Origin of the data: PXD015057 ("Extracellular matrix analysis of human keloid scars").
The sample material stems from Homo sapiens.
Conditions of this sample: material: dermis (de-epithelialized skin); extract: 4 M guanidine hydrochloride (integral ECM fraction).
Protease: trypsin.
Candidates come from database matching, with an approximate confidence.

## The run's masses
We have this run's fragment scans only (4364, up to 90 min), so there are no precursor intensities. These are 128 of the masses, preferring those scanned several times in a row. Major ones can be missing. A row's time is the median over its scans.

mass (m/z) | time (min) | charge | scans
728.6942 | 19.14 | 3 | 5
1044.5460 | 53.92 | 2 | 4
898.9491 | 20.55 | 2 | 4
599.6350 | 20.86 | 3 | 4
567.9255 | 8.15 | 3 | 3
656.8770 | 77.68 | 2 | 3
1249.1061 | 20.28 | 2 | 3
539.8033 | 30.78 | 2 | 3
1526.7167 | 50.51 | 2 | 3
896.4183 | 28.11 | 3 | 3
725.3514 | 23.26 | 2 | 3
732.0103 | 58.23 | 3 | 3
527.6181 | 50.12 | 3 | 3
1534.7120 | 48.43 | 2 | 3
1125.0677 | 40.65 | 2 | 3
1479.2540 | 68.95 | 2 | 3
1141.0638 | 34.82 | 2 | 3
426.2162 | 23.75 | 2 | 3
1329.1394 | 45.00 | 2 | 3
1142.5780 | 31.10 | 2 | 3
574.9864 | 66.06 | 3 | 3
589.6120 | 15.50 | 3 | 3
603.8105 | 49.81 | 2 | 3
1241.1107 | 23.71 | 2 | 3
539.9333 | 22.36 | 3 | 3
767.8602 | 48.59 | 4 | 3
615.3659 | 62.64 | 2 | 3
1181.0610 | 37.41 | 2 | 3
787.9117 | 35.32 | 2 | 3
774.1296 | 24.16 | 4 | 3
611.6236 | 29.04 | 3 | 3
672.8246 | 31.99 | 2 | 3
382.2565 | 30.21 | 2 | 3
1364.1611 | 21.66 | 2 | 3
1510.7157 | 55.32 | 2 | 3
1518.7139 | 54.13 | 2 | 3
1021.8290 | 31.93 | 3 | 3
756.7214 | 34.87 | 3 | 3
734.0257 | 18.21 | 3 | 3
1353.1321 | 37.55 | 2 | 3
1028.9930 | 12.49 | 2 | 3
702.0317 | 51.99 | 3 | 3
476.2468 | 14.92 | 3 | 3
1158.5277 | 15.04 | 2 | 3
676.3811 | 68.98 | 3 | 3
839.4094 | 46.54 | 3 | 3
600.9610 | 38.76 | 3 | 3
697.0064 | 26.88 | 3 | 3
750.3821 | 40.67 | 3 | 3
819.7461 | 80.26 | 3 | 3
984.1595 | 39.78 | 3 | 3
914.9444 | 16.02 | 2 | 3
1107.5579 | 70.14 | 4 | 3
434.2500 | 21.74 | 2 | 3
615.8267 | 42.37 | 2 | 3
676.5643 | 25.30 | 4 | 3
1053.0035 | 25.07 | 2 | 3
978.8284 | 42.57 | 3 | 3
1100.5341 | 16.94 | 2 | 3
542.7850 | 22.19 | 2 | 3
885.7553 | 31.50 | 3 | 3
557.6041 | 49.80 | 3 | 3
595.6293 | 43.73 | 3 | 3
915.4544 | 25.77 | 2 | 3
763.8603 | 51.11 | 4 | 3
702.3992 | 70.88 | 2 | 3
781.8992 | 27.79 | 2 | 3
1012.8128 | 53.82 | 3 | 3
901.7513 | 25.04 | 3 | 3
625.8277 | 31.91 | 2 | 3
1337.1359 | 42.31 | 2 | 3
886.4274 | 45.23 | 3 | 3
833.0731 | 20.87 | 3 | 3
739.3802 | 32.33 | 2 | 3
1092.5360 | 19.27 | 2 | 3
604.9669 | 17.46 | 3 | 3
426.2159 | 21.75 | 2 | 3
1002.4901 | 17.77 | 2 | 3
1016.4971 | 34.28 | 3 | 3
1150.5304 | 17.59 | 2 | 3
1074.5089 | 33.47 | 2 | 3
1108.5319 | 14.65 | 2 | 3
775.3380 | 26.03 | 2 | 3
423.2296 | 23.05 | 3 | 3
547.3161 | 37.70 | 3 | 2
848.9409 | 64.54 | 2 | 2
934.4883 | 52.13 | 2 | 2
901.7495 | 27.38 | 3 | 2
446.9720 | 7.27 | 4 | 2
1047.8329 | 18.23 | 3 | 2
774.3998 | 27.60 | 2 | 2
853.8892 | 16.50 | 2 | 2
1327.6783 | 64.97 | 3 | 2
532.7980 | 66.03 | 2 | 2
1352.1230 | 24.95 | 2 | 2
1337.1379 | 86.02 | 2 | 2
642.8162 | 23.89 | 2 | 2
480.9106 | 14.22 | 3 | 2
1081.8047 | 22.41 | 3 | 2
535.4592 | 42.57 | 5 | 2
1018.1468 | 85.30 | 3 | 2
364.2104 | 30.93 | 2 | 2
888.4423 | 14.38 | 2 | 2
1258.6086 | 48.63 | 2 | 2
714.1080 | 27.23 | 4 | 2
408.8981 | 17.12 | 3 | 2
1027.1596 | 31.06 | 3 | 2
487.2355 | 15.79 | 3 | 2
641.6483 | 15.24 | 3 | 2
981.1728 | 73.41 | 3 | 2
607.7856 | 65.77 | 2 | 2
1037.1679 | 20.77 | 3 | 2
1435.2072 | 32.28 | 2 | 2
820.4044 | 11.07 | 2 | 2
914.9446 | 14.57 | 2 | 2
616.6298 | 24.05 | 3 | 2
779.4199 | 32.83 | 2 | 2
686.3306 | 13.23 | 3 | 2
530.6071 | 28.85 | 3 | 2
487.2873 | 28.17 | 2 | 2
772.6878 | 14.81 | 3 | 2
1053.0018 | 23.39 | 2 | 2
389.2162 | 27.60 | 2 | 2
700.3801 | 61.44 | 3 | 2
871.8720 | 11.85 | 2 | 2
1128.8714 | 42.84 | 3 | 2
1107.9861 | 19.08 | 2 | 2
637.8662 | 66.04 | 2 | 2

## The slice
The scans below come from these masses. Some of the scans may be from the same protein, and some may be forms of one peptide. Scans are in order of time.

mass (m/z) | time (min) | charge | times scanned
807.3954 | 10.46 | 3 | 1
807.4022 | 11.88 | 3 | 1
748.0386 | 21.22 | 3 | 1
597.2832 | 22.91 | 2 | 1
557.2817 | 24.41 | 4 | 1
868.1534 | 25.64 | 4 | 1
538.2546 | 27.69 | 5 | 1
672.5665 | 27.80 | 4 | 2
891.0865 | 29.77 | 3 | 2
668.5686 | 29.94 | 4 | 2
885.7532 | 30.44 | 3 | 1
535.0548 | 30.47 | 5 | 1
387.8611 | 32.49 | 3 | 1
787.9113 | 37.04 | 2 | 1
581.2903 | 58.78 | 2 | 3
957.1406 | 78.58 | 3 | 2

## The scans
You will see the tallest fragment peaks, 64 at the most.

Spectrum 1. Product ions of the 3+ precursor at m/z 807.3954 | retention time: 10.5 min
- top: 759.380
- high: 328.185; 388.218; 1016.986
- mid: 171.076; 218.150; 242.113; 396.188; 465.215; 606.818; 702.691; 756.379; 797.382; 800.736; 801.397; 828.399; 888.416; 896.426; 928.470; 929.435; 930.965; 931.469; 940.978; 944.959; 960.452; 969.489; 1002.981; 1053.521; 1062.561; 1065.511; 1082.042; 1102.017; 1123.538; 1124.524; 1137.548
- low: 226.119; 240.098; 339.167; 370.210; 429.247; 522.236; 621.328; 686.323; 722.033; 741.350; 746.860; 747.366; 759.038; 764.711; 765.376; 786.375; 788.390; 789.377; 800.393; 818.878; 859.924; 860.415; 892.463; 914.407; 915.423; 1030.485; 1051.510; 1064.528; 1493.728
Assignments: 218.150 is y2 +AK | 388.218 is y4 +P[Oxidation]G | 928.470 is y10 | 606.818 is y13^2 +AGR | 756.379 is y16^2 +P[Oxidation]GE | 828.399 is y18^2 +GS | 892.463 is y19^2 +K | 940.978 is y20^2 +P | 969.489 is y21^2 +G | 1053.521 is y23^2 +PA | 1082.042 is y24^2 +G | 759.380 is y25^3 +P[Oxidation] | 788.390 is y26^3 +S | 765.376 is b9 | 746.860 is b17^2 | 896.426 is b20^2 +P[Oxidation]GE | 960.452 is b22^2 +AG | 1016.986 is b23^2 +L | 1102.017 is b25^2 +P[Oxidation]G | 1137.548 is b26^2 +A | 370.210 is y4-H2O | 1493.728 is y16-H2O | 240.098 is b3-H2O | 465.215 is b6-H2O | 522.236 is b7-H2O | 747.366 is b9-H2O | 1064.528 is b24-H2O^2 | 801.397 is p-H2O^3 | 171.076 is int(P[Oxidation]G) | 226.119 is int(GPA) | 242.113 is int(P[Oxidation]GA) | 339.167 is int(P[Oxidation]GPA) | 396.188 is int(P[Oxidation]GPAG)
Peptide candidates:
1) GSP[Oxidation]GPAGPKGSP[Oxidation]GEAGRP[Oxidation]GEAGLP[Oxidation]GAK (medium, 70%)

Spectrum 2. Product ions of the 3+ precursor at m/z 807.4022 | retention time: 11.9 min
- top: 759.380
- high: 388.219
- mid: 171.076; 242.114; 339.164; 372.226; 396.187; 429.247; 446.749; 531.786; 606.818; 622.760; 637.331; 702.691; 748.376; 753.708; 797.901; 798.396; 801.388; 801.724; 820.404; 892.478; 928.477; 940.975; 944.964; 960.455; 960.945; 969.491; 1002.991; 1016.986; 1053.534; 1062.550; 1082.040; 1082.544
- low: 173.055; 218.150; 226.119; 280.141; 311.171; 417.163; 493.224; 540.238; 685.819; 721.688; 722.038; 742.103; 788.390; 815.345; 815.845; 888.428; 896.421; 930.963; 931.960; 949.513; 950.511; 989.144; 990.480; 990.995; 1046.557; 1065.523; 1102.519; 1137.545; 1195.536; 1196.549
Assignments: 218.150 is y2 +AK | 388.219 is y4 +P[Oxidation]G | 928.477 is y10 | 606.818 is y13^2 +AGR | 748.376 is y16^2 +PGE | 820.404 is y18^2 +GS | 940.975 is y20^2 +P[Oxidation]K | 969.491 is y21^2 +G | 1053.534 is y23^2 +PA | 1082.040 is y24^2 +G | 759.380 is y25^3 +P[Oxidation] | 788.390 is y26^3 +S | 540.238 is b7 | 896.421 is b20^2 | 960.455 is b22^2 +AG | 1016.986 is b23^2 +L | 1137.545 is b26^2 +P[Oxidation]GA | 798.396 is y9-NH3 | 931.960 is y20-H2O^2 | 801.388 is p-H2O^3 | 801.724 is p-NH3^3 | 226.119 is int(GPA) | 242.114 is int(AGP[Oxidation]) | 339.164 is int(P[Oxidation]GPA) | 396.187 is int(P[Oxidation]GPAG) | 1082.544 is y24^2 isotope
Peptide candidates:
1) GSP[Oxidation]GPAGP[Oxidation]KGSPGEAGRP[Oxidation]GEAGLP[Oxidation]GAK (very low, 35%)

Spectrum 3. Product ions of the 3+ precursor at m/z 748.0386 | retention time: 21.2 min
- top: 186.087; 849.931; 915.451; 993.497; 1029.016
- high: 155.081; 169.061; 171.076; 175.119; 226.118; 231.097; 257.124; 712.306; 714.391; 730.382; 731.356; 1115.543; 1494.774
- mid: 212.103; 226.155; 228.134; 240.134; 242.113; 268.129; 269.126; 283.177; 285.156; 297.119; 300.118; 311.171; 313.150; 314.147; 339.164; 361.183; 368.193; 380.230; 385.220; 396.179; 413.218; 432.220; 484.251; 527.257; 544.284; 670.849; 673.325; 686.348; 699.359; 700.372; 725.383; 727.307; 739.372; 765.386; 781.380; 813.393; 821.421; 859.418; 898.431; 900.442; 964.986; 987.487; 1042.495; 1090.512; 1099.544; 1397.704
Assignments: 175.119 is y1 +R | 361.183 is y3 +GE | 432.220 is y4 +A | 730.382 is y7 +P[Oxidation]GK | 987.487 is y10 +AGE | 1115.543 is y12 +GA | 670.849 is y14^2 +PK | 1397.704 is y15 +G | 699.359 is y15^2 | 1494.774 is y16 +P | 821.421 is y17^2 +F | 849.931 is y18^2 +G | 915.451 is y19^2 +M | 964.986 is y20^2 +V | 993.497 is y21^2 +G | 1029.016 is y22^2 +A | 686.348 is y22^3 | 186.087 is b2 +GQ | 257.124 is b3 +A | 314.147 is b4 +G | 413.218 is b5 +V | 813.393 is b18^2 | 898.431 is y9-H2O | 739.372 is y16-NH3^2 | 169.061 is b2-NH3 | 297.119 is b4-NH3 | 385.220 is a5 | 155.081 is int(PG) | 171.076 is int(P[Oxidation]G) | 226.155 is int(PK) | 228.134 is int(AGV) | 283.177 is int(GPK) | 300.118 is int(GEP[Oxidation]) | 380.230 is int(PGPK)
Peptide candidates:
1) GQAGVMGFPGPKGAAGEP[Oxidation]GKAGER (high, 99%)

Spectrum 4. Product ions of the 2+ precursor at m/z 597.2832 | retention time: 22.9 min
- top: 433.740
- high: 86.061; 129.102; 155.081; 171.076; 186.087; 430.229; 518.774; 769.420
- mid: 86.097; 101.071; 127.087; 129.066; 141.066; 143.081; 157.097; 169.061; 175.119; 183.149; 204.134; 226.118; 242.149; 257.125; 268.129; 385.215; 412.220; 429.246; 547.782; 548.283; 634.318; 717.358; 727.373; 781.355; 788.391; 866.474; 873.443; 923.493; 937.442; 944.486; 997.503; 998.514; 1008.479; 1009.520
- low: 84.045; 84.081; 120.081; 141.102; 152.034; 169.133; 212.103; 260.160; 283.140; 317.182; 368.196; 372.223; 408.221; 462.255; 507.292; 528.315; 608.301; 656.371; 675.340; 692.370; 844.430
Assignments: 260.160 is y2 +P[Oxidation]K | 317.182 is y3 +G | 430.229 is y4 +P[Oxidation] | 634.318 is y6 +GF | 781.355 is y7 +M[Oxidation] | 937.442 is y9 +GV | 1008.479 is y10 +A | 186.087 is b2 +GQ | 257.125 is b3 +A | 129.102 is y1-H2O | 242.149 is y2-H2O | 412.220 is y4-H2O | 717.358 is y7-CH4SO | 873.443 is y9-CH4SO | 944.486 is y10-CH4SO | 169.061 is b2-NH3 | 84.045 is imm Q-NH3 | 84.081 is imm K-NH3 | 101.071 is imm Q | 120.081 is imm F
Peptide candidates:
1) GQAGVM[Oxidation]GFP[Oxidation]GP[Oxidation]K (medium, 75%)

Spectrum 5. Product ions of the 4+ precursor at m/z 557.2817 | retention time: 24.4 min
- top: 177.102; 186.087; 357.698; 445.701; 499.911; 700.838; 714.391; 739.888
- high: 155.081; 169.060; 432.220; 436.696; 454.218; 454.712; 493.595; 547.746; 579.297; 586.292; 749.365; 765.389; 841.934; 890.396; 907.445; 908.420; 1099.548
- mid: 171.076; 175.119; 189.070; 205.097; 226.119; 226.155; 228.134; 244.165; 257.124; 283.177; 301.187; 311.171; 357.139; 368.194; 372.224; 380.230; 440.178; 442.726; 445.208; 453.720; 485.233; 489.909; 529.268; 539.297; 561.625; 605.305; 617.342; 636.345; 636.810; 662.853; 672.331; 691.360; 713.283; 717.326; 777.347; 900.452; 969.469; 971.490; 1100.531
Against scan 3, the neutral mass is about 16.00 Da lighter. Shared peaks include that scan's b2, b3, y1 and y4. Moved by the same mass, divided by the ion's charge: that scan's y7 to 714.391, y10 to 971.490, y12 to 1099.548, y14^2 to 662.853, y15^2 to 691.360.
Assignments: 175.119 is y1 +R | 432.220 is y4 +AGE | 617.342 is y6 +GK | 714.391 is y7 +P | 357.698 is y7^2 | 900.452 is y9 +GE | 971.490 is y10 +A | 1099.548 is y12 +GA | 662.853 is y14^2 +PK | 691.360 is y15^2 +G | 739.888 is y16^2 +P | 493.595 is y16^3 | 841.934 is y18^2 +GF | 561.625 is y18^3 | 907.445 is y19^2 +M | 605.305 is y19^3 | 186.087 is b2 +GQ | 257.124 is b3 +A | 169.060 is b2-NH3 | 228.134 is int(AGV) | 283.177 is int(GPK) | 380.230 is int(PGPK)
Peptide candidates:
1) GQAGVMGFPGPKGAAGEPGKAGER (high, 99%)

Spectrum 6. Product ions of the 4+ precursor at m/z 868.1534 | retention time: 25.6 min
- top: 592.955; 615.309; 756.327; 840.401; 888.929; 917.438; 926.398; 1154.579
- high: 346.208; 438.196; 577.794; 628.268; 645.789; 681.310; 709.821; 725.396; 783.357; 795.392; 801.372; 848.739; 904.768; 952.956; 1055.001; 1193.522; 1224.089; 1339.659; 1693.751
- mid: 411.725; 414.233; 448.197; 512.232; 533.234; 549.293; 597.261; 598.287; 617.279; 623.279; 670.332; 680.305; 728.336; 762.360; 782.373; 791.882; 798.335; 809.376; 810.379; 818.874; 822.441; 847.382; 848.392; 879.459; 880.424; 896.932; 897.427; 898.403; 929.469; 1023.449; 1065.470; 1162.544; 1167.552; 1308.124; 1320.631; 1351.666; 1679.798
Assignments: 346.208 is y4 | 615.309 is y7 +PGD | 801.372 is y9 +GE | 929.469 is y10 +K | 1154.579 is y13 +PGA | 577.794 is y13^2 | 1339.659 is y15 +GQ | 670.332 is y15^2 | 791.882 is y18^2 +GAD | 1679.798 is y19 +P | 840.401 is y19^2 | 888.929 is y20^2 +P | 592.955 is y20^3 | 917.438 is y21^2 +G | 952.956 is y22^2 +A | 1055.001 is y24^2 +GF | 1167.552 is y27^2 +GPA | 1224.089 is y28^2 +P[Oxidation] | 848.739 is y29^3 +P | 756.327 is b8 | 926.398 is b10 +P[Oxidation]G | 1023.449 is b11 +P | 512.232 is b11^2 | 1193.522 is b13 +P[Oxidation]G | 597.261 is b13^2 | 645.789 is b14^2 +P | 681.310 is b15^2 +A | 709.821 is b16^2 +G | 783.357 is b17^2 +F | 818.874 is b18^2 +A | 1693.751 is b19 +G | 847.382 is b19^2 | 598.287 is y7-NH3 | 880.424 is y20-NH3^2 | 728.336 is a8 | 898.403 is a10 | 438.196 is int(P[Oxidation]GPP[Oxidation]G) | 628.268 is int(P[Oxidation]GDRGE)
Peptide candidates:
1) GAP[Oxidation]GDRGEP[Oxidation]GPP[Oxidation]GPAGFAGPPGADGQPGAKGEPGDAGAK (medium, 65%)

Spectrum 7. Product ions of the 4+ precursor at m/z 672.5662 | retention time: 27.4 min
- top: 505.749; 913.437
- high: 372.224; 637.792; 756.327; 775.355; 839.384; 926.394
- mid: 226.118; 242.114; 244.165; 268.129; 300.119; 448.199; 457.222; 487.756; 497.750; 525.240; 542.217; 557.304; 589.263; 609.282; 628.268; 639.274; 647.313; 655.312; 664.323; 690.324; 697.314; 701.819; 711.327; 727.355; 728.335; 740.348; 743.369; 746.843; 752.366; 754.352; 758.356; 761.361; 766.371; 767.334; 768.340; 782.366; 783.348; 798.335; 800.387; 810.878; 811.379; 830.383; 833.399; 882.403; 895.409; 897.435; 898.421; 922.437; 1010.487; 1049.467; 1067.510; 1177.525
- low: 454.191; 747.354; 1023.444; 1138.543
Assignments: 372.224 is y4 | 557.304 is y6 +GQ | 743.369 is y8 +AD | 800.387 is y9 +G | 913.437 is y10 +P[Oxidation] | 457.222 is y10^2 | 1010.487 is y11 +P | 505.749 is y11^2 | 1067.510 is y12 +G | 1138.543 is y13 +A | 242.114 is b3 +GAP[Oxidation] | 756.327 is b8 | 926.394 is b10 +P[Oxidation]G | 1023.444 is b11 +P | 1177.525 is b13 +PG | 589.263 is b13^2 | 637.792 is b14^2 +P | 701.819 is b16^2 +AG | 775.355 is b17^2 +F | 810.878 is b18^2 +A | 839.384 is b19^2 +G | 747.354 is y17-NH3^2 | 830.383 is b19-H2O^2 | 728.335 is a8 | 226.118 is int(QP) | 268.129 is int(P[Oxidation]GP) | 300.119 is int(GEP[Oxidation]) | 454.191 is int(PP[Oxidation]GAD) | 542.217 is int(P[Oxidation]GADGQ) | 628.268 is int(P[Oxidation]GDRGE) | 811.379 is b18^2 isotope
Peptide candidates:
1) GAP[Oxidation]GDRGEP[Oxidation]GPPGPAGFAGPP[Oxidation]GADGQPGAK (medium, 65%)

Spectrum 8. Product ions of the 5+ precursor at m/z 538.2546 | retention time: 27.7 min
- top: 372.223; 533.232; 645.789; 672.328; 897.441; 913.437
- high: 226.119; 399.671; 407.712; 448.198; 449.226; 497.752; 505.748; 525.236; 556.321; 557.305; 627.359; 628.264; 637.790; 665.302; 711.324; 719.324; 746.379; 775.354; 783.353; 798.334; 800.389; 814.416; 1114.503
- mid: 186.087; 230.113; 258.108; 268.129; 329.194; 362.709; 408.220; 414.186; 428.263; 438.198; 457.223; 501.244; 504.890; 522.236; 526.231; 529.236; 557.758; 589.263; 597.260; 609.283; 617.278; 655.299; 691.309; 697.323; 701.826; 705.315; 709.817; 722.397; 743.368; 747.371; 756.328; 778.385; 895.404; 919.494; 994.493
Assignments: nothing assigned
Peptide candidates: unassigned

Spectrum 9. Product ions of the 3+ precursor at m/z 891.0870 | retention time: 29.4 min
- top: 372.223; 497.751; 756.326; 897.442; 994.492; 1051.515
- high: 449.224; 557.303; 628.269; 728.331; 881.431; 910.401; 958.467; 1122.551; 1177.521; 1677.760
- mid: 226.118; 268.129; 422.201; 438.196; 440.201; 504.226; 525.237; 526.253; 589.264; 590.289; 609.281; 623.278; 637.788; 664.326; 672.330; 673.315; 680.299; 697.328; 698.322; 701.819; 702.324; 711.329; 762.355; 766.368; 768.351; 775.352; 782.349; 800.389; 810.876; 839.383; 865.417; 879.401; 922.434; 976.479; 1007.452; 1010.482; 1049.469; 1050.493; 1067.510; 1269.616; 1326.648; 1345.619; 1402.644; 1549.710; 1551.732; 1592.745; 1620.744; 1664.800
Assignments: 372.223 is y4 | 557.303 is y6 +GQ | 672.330 is y7 +D | 800.389 is y9 +GA | 897.442 is y10 +P | 449.224 is y10^2 | 994.492 is y11 +P | 497.751 is y11^2 | 1051.515 is y12 +G | 1122.551 is y13 +A | 1269.616 is y14 +F | 1326.648 is y15 +G | 1664.800 is y19 | 881.431 is y20^2 +P | 958.467 is y22^2 +PG | 756.326 is b8 | 910.401 is b10 +PG | 1007.452 is b11 +P | 504.226 is b11^2 | 1177.521 is b13 +P[Oxidation]G | 589.264 is b13^2 | 637.788 is b14^2 +P | 1345.619 is b15 +A | 673.315 is b15^2 | 1402.644 is b16 +G | 701.819 is b16^2 | 1549.710 is b17 +F | 775.352 is b17^2 | 1620.744 is b18 +A | 810.876 is b18^2 | 1677.760 is b19 +G | 839.383 is b19^2 | 976.479 is y11-H2O | 879.401 is b20-NH3^2 | 1049.469 is b24-NH3^2 | 728.331 is a8 | 1592.745 is a18 | 226.118 is int(QP) | 268.129 is int(GPP[Oxidation]) | 422.201 is int(PGPP[Oxidation]G) | 438.196 is int(PPGAD) | 628.269 is int(P[Oxidation]GDRGE) | 702.324 is b16^2 isotope
Peptide candidates:
1) GAP[Oxidation]GDRGEPGPP[Oxidation]GPAGFAGPPGADGQPGAK (low, 55%)

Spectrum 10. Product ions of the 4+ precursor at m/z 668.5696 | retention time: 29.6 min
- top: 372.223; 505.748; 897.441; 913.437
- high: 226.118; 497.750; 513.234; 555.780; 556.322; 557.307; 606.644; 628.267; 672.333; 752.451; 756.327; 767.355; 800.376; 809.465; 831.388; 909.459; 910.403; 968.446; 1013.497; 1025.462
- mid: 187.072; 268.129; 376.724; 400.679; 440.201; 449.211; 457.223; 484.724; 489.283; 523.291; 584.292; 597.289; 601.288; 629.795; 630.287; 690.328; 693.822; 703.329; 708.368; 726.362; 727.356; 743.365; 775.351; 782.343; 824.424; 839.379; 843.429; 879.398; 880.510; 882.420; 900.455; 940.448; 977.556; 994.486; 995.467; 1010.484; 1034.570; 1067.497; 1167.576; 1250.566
Assignments: 372.223 is y4 | 557.307 is y6 +GQ | 672.333 is y7 +D | 743.365 is y8 +A | 800.376 is y9 +G | 913.437 is y10 +P[Oxidation] | 457.223 is y10^2 | 1010.484 is y11 +P | 505.748 is y11^2 | 1067.497 is y12 +G | 756.327 is b8 | 910.403 is b10 +PG | 629.795 is b14^2 | 693.822 is b16^2 +AG | 767.355 is b17^2 +F | 831.388 is b19^2 +AG | 226.118 is int(GPA) | 268.129 is int(GPP[Oxidation]) | 628.267 is int(P[Oxidation]GDRGE)
Peptide candidates:
1) GAP[Oxidation]GDRGEPGPPGPAGFAGPP[Oxidation]GADGQPGAK (very low, 30%)

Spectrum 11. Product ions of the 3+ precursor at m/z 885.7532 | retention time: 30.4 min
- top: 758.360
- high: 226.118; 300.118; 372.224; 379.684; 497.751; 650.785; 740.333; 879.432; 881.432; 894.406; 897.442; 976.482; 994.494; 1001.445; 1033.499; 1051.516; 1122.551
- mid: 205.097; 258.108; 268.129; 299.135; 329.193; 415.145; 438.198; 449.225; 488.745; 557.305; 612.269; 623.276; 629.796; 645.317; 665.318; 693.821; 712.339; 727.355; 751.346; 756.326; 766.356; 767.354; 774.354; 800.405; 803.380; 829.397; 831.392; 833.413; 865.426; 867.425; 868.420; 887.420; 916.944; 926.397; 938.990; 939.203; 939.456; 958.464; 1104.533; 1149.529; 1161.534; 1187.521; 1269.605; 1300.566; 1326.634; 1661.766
Assignments: 372.224 is y4 | 557.305 is y6 +GQ | 897.442 is y10 | 449.225 is y10^2 | 994.494 is y11 +P | 497.751 is y11^2 | 1051.516 is y12 +G | 1122.551 is y13 +A | 1326.634 is y15 +GF | 881.432 is y20^2 | 958.464 is y22^2 +PG | 226.118 is b3 +GAP | 740.333 is b8 | 894.406 is b10 +PG | 1161.534 is b13 +PP[Oxidation]G | 629.796 is b14^2 +P | 665.318 is b15^2 +A | 693.821 is b16^2 +G | 767.354 is b17^2 +F | 1661.766 is b19 +AG | 831.392 is b19^2 | 879.432 is y10-H2O | 976.482 is y11-H2O | 488.745 is y11-H2O^2 | 1033.499 is y12-H2O | 1104.533 is y13-H2O | 758.360 is b17-H2O^2 | 712.339 is a8 | 205.097 is int(GF) | 268.129 is int(GPP[Oxidation]) | 438.198 is int(PPGAD) | 612.269 is int(PGDRGE)
Peptide candidates:
1) GAPGDRGEPGPP[Oxidation]GPAGFAGPPGADGQPGAK (very low, 35%)

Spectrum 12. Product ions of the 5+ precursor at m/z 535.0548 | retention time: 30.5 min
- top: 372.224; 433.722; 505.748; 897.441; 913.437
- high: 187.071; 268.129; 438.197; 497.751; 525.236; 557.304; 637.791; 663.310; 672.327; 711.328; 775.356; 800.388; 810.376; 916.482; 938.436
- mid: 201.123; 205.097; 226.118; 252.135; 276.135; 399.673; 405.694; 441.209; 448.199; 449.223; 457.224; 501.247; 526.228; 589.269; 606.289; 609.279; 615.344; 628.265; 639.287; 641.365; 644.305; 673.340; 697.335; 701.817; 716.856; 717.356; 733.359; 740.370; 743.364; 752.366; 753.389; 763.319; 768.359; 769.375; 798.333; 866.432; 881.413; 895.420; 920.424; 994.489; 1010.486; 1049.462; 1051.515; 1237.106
Assignments: 372.224 is y4 | 557.304 is y6 +GQ | 672.327 is y7 +D | 743.364 is y8 +A | 800.388 is y9 +G | 897.441 is y10 +P | 449.223 is y10^2 | 994.489 is y11 +P | 497.751 is y11^2 | 1051.515 is y12 +G | 226.118 is b3 +GAP | 589.269 is b13^2 | 637.791 is b14^2 +P | 701.817 is b16^2 +AG | 775.356 is b17^2 +F | 201.123 is y2-NH3 | 1049.462 is b24-NH3^2 | 252.135 is int(GPP) | 268.129 is int(P[Oxidation]GP) | 276.135 is int(AGF) | 438.197 is int(P[Oxidation]GPP[Oxidation]G) | 501.247 is int(PAGFAG) | 526.228 is int(PGADGQ)
Peptide candidates:
1) GAPGDRGEP[Oxidation]GPP[Oxidation]GPAGFAGPPGADGQPGAK (very low, 15%)
2) GAP[Oxidation]GDRGEP[Oxidation]GPPGPAGFAGPPGADGQPGAK (very low, 10%)
3) GAP[Oxidation]GDRGEPGPP[Oxidation]GPAGFAGPPGADGQPGAK (very low, 10%)
The site of the modification is ambiguous.

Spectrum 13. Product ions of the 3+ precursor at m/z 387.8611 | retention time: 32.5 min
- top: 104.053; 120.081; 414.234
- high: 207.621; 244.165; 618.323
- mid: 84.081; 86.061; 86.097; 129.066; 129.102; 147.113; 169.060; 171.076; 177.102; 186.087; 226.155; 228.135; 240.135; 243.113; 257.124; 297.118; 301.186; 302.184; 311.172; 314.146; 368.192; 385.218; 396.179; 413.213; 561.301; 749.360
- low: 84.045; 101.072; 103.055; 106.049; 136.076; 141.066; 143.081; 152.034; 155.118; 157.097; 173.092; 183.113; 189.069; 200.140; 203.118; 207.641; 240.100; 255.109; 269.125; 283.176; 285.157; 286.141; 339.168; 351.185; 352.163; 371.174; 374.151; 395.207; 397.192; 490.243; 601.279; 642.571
Compared with scan 3, this peptide measures about 1080.53 Da lighter. Recurring here: that scan's b2, b3, b4 and b5. Shifted by that mass: scan 3's y16 to 414.234 (y4 here).
Assignments: 147.113 is y1 +K | 244.165 is y2 +P | 301.186 is y3 +G | 414.234 is y4 +P[Oxidation] | 207.621 is y4^2 | 561.301 is y5 +F | 618.323 is y6 +G | 749.360 is y7 +M | 186.087 is b2 +GQ | 257.124 is b3 +A | 314.146 is b4 +G | 413.213 is b5 +V | 601.279 is b7 +MG | 129.102 is y1-H2O | 226.155 is y2-H2O | 283.176 is y3-H2O | 169.060 is b2-NH3 | 240.100 is b3-NH3 | 297.118 is b4-NH3 | 395.207 is b5-H2O | 385.218 is a5 | 129.066 is int(AG) | 143.081 is int(P[Oxidation]G-CO) | 157.097 is int(GV) | 171.076 is int(P[Oxidation]G) | 189.069 is int(MG) | 228.135 is int(AGV) | 84.045 is imm Q-NH3 | 84.081 is imm K-NH3 | 101.072 is imm Q | 104.053 is imm M | 120.081 is imm F
Peptide candidates:
1) GQAGVMGFP[Oxidation]GPK (high, 99%)

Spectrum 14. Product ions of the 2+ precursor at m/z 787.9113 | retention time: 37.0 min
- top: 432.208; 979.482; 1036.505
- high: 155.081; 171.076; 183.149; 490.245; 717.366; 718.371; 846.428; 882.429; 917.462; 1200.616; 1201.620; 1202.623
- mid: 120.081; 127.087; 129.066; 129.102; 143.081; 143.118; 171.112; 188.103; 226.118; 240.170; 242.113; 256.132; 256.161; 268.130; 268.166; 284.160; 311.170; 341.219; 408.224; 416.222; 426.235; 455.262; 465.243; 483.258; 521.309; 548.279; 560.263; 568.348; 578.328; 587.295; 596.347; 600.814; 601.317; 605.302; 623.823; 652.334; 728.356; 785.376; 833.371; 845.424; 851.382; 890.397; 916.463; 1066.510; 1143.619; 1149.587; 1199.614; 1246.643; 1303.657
Assignments: 432.208 is y4 | 560.263 is y6 +GA | 728.356 is y8 +PA | 785.376 is y9 +G | 882.429 is y10 +P | 979.482 is y11 +P | 490.245 is y11^2 | 1036.505 is y12 +G | 1149.587 is y13 +I | 1246.643 is y14 +P | 623.823 is y14^2 | 1303.657 is y15 +G | 652.334 is y15^2 | 171.112 is b2 +GL | 426.235 is b5 +TGP | 1143.619 is b14 | 129.102 is y1-H2O | 311.170 is b4-H2O | 408.224 is b5-H2O | 521.309 is b6-H2O | 578.328 is b7-H2O | 143.118 is a2 | 127.087 is int(GP-CO) | 129.066 is int(AG) | 143.081 is int(P[Oxidation]G-CO) | 155.081 is int(GP) | 171.076 is int(P[Oxidation]G) | 226.118 is int(GPA) | 242.113 is int(GAP[Oxidation]) | 268.166 is int(GPI)
Peptide candidates:
1) GLTGPIGPPGPAGAP[Oxidation]GDK (medium, 70%)

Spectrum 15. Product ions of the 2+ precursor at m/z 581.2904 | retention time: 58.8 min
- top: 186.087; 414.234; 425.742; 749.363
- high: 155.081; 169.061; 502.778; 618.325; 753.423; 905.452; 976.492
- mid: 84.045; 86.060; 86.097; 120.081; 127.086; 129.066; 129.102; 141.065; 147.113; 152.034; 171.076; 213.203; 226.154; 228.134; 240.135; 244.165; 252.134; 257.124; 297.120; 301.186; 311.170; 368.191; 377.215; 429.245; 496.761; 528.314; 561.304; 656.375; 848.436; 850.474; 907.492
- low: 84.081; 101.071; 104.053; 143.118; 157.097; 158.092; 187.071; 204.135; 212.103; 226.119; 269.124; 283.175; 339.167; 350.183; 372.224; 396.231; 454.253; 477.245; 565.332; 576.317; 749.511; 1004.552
Same neutral mass as scan 13, at another charge, but 26 min later. The peaks in common include scan 13's b3, y1, y2, y3, y4, y5, y6 and y7.
Assignments: 147.113 is y1 +K | 244.165 is y2 +P | 301.186 is y3 +G | 414.234 is y4 +P[Oxidation] | 561.304 is y5 +F | 618.325 is y6 +G | 749.363 is y7 +M | 848.436 is y8 +V | 905.452 is y9 +G | 976.492 is y10 +A | 186.087 is b2 +GQ | 257.124 is b3 +A | 129.102 is y1-H2O | 226.154 is y2-H2O | 283.175 is y3-H2O | 169.061 is b2-NH3 | 297.120 is b4-NH3 | 158.092 is a2 | 127.086 is int(GP-CO) | 129.066 is int(AG) | 155.081 is int(GP) | 157.097 is int(GV) | 171.076 is int(P[Oxidation]G) | 228.134 is int(AGV) | 84.045 is imm Q-NH3 | 84.081 is imm K-NH3 | 101.071 is imm Q | 104.053 is imm M | 120.081 is imm F
Peptide candidates:
1) GQAGVMGFP[Oxidation]GPK (high, 99%)

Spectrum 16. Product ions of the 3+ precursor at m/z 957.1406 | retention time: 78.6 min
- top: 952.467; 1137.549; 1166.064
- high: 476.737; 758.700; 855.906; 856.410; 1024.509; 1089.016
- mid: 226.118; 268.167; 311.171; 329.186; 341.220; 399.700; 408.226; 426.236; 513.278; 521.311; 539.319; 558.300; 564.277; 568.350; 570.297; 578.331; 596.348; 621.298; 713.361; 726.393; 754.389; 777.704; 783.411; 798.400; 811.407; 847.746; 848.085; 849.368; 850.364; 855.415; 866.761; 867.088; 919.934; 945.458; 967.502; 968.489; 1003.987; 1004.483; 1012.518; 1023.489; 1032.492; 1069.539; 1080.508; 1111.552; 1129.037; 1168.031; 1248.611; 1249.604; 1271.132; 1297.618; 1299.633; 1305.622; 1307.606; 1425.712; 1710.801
Assignments: 558.300 is y6 | 726.393 is y8 +PA | 783.411 is y9 +G | 967.502 is y11 +PS | 1024.509 is y12 +G | 1111.552 is y13 +S | 1297.618 is y15 +GE | 1425.712 is y16 +K | 713.361 is y16^2 | 1710.801 is y19 +P[Oxidation]GD | 855.906 is y19^2 | 919.934 is y21^2 +GA | 1003.987 is y23^2 +PA | 1032.492 is y24^2 +G | 1089.016 is y25^2 +P[Oxidation] | 1137.549 is y26^2 +P | 1166.064 is y27^2 +G | 1271.132 is y29^2 +PI | 1299.633 is y30^2 +G | 866.761 is y30^3 | 329.186 is b4 | 426.236 is b5 +P | 539.319 is b6 +I | 596.348 is b7 +G | 1023.489 is y24-H2O^2 | 1080.508 is y25-NH3^2 | 1129.037 is y26-NH3^2 | 311.171 is b4-H2O | 408.226 is b5-H2O | 521.311 is b6-H2O | 578.331 is b7-H2O | 568.350 is a7 | 226.118 is int(GPA) | 268.167 is int(GPI) | 856.410 is y19^2 isotope | 867.088 is y30^3 isotope | 1004.483 is y23^2 isotope
Peptide candidates:
1) GLTGPIGPP[Oxidation]GPAGAP[Oxidation]GDKGESGPSGPAGPTGAR (medium, 75%)

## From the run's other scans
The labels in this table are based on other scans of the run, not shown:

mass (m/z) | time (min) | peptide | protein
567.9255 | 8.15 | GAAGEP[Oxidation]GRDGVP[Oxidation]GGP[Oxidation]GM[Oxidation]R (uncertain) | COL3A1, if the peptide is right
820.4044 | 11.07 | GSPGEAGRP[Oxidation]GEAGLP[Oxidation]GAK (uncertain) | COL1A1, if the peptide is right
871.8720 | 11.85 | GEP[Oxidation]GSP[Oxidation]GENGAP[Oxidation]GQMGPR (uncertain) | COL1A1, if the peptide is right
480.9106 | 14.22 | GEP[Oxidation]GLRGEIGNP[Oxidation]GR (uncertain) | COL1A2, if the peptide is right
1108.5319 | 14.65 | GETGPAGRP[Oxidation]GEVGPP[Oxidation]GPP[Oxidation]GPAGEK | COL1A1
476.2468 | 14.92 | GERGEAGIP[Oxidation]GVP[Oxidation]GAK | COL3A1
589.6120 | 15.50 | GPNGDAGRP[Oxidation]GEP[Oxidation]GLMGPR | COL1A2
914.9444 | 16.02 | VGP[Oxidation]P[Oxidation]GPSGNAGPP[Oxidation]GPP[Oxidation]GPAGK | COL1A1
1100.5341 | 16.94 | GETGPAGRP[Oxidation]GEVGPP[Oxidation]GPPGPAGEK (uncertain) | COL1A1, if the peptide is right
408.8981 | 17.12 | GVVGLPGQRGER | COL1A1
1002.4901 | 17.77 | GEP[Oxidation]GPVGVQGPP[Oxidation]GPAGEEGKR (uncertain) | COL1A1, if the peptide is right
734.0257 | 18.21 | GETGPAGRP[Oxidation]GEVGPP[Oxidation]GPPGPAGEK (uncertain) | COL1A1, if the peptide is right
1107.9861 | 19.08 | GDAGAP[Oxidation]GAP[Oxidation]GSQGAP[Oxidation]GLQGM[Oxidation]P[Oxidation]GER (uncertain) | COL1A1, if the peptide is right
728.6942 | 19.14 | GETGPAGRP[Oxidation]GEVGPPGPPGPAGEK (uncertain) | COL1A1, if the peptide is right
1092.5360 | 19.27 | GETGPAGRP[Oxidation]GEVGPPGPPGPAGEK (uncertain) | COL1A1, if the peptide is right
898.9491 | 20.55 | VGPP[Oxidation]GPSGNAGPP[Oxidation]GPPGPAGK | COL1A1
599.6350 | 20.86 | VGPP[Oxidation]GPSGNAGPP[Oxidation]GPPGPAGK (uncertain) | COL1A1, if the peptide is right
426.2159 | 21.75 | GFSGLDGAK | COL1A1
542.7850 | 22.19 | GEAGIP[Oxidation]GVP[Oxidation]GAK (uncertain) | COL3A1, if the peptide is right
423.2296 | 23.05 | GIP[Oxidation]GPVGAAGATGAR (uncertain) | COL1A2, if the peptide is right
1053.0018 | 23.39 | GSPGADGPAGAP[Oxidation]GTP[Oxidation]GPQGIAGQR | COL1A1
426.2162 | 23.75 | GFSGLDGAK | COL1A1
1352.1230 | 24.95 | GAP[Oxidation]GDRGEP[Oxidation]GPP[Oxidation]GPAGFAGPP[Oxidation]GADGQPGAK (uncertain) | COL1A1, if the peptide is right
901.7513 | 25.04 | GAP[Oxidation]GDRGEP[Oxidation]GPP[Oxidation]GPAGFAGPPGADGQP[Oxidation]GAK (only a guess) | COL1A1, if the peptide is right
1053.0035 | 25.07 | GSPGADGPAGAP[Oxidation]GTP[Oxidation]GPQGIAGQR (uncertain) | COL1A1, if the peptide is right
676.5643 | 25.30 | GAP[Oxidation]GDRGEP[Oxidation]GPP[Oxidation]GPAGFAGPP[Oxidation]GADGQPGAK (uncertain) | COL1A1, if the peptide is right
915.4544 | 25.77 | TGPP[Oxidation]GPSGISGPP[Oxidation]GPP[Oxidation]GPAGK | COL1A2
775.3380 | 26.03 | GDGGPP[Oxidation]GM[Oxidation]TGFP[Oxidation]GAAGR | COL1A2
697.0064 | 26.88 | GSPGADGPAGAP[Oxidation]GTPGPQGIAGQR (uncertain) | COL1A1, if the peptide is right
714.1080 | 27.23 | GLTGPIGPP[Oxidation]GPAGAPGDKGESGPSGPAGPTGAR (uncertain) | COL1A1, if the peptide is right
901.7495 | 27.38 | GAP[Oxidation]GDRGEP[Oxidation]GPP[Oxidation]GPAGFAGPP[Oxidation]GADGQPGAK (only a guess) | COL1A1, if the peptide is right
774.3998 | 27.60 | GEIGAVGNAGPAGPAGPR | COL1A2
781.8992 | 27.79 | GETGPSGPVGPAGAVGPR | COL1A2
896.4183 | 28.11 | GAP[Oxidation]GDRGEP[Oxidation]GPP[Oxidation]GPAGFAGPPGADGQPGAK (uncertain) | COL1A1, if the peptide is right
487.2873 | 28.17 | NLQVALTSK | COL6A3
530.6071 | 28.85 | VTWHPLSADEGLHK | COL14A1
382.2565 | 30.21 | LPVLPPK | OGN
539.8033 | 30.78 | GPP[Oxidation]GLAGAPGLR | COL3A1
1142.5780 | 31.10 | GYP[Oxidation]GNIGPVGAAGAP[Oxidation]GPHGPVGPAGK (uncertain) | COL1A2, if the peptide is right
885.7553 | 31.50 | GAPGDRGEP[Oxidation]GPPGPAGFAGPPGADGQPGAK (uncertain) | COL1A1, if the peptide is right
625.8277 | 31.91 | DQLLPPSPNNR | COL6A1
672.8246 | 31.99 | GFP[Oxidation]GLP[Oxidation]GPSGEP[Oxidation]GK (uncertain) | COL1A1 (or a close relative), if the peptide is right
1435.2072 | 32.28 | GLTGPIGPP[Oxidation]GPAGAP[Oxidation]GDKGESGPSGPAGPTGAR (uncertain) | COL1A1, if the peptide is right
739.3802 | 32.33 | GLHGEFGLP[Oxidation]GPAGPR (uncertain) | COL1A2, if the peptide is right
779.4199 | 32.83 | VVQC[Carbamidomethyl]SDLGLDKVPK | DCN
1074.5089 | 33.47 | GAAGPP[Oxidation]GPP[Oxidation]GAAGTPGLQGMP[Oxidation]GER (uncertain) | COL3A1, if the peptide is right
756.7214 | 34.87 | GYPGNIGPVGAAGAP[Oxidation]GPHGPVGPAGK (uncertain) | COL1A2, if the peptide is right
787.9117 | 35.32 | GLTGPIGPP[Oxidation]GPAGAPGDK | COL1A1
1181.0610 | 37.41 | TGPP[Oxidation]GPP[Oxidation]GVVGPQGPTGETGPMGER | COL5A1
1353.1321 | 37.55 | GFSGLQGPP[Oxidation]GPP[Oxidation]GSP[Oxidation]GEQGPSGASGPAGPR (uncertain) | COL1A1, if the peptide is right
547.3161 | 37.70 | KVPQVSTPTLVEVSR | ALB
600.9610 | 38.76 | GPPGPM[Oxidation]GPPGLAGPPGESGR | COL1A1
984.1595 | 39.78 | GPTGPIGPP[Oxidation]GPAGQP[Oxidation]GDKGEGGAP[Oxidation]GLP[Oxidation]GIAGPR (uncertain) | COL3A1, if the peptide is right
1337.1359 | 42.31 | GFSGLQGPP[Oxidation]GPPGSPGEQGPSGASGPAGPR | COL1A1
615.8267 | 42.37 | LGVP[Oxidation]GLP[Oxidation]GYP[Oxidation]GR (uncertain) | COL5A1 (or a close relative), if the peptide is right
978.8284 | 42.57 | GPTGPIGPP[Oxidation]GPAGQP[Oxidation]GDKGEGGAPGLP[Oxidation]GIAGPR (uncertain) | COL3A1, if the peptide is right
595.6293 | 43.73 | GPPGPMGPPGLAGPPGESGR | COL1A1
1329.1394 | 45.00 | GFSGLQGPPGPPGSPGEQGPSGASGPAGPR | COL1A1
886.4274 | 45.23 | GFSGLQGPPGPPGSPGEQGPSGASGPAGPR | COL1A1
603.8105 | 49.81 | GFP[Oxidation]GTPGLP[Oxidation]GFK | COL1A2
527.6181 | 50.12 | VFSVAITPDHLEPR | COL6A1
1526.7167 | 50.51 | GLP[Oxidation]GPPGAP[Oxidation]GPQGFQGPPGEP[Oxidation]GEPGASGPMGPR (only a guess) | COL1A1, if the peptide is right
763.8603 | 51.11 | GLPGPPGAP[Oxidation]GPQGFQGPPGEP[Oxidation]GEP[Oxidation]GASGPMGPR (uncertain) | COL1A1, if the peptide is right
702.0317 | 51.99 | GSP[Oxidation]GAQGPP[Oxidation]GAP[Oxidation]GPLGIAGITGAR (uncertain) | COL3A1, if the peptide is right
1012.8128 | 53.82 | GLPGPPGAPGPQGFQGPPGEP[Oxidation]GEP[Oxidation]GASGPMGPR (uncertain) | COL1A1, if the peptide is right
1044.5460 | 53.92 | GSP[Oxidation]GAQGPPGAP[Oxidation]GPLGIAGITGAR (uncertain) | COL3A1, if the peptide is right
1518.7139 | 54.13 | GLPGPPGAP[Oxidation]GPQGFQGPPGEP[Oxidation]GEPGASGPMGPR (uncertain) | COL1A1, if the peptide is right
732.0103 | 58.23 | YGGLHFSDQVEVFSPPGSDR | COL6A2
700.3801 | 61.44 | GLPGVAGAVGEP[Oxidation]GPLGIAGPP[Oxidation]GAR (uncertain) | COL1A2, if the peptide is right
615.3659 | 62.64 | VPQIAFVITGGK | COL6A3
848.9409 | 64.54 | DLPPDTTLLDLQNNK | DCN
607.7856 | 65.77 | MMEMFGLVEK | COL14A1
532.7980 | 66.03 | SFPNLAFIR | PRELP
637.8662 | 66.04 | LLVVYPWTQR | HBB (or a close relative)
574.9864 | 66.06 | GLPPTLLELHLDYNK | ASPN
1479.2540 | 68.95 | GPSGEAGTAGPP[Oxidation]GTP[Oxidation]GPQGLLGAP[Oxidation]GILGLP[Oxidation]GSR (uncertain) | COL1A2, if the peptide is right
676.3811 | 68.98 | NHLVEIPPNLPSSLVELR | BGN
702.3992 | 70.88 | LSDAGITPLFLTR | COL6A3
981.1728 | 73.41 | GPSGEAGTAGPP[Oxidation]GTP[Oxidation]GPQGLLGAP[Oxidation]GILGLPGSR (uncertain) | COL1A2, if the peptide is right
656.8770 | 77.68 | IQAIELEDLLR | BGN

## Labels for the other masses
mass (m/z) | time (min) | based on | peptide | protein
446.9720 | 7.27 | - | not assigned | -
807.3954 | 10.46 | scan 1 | GSP[Oxidation]GPAGPKGSP[Oxidation]GEAGRP[Oxidation]GEAGLP[Oxidation]GAK (uncertain) | COL1A1, if the peptide is right
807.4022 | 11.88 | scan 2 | GSP[Oxidation]GPAGP[Oxidation]KGSPGEAGRP[Oxidation]GEAGLP[Oxidation]GAK (only a guess) | COL1A1, if the peptide is right
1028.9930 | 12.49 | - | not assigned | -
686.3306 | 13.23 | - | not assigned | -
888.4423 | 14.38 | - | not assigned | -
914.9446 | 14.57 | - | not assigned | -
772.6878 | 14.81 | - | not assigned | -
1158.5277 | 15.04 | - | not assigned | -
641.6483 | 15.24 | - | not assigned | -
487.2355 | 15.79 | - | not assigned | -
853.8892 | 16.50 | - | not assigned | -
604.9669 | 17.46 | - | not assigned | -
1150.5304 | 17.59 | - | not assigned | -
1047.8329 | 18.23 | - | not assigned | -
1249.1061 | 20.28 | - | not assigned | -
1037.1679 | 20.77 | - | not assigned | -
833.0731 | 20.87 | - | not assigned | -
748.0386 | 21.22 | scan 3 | GQAGVMGFPGPKGAAGEP[Oxidation]GKAGER | COL1A1
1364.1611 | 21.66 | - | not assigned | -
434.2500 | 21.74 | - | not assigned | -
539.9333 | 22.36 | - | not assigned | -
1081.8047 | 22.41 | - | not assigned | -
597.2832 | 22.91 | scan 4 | GQAGVM[Oxidation]GFP[Oxidation]GP[Oxidation]K (uncertain) | COL1A1, if the peptide is right
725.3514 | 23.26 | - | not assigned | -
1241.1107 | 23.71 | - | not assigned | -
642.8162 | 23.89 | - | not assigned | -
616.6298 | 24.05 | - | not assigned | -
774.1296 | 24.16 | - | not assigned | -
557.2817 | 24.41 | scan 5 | GQAGVMGFPGPKGAAGEPGKAGER | COL1A1
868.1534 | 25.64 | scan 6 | GAP[Oxidation]GDRGEP[Oxidation]GPP[Oxidation]GPAGFAGPPGADGQPGAKGEPGDAGAK (uncertain) | COL1A1, if the peptide is right
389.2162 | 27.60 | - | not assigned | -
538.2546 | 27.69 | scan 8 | not assigned | -
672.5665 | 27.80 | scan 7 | GAP[Oxidation]GDRGEP[Oxidation]GPPGPAGFAGPP[Oxidation]GADGQPGAK (uncertain) | COL1A1, if the peptide is right
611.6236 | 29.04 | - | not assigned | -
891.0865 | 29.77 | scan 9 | GAP[Oxidation]GDRGEPGPP[Oxidation]GPAGFAGPPGADGQPGAK (uncertain) | COL1A1, if the peptide is right
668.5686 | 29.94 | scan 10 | GAP[Oxidation]GDRGEPGPPGPAGFAGPP[Oxidation]GADGQPGAK (only a guess) | COL1A1, if the peptide is right
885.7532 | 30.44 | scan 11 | GAPGDRGEPGPP[Oxidation]GPAGFAGPPGADGQPGAK (only a guess) | COL1A1, if the peptide is right
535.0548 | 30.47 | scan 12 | GAPGDRGEP[Oxidation]GPP[Oxidation]GPAGFAGPPGADGQPGAK (only a guess) | COL1A1, if the peptide is right
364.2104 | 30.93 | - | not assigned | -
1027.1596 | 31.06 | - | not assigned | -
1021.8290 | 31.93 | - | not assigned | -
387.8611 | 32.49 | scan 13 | GQAGVMGFP[Oxidation]GPK | COL1A1
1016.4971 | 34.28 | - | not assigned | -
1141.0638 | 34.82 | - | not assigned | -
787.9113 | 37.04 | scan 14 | GLTGPIGPPGPAGAP[Oxidation]GDK (uncertain) | COL1A1, if the peptide is right
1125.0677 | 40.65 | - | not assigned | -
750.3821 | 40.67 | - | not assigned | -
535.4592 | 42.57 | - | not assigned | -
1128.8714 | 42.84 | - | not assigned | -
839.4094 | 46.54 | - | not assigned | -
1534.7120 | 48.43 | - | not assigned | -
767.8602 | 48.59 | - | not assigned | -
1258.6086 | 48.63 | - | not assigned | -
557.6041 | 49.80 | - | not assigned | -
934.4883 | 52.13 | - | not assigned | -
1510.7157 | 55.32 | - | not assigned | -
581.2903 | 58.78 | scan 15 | GQAGVMGFP[Oxidation]GPK | COL1A1
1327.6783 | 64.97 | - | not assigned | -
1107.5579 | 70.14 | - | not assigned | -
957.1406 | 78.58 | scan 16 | GLTGPIGPP[Oxidation]GPAGAP[Oxidation]GDKGESGPSGPAGPTGAR (uncertain) | COL1A1, if the peptide is right
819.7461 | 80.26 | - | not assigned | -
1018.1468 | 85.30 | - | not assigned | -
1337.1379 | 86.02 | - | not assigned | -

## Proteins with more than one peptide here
- Scans 3, 5, 13 and 15: 2 peptides of Collagen alpha-1(I) chain (COL1A1, P02452). These scans cover residues 575-598 of its 1464 residues. Scans 1, 2, 4, 6, 7, 9, 10, 11, 12, 14 and 16 may belong here too.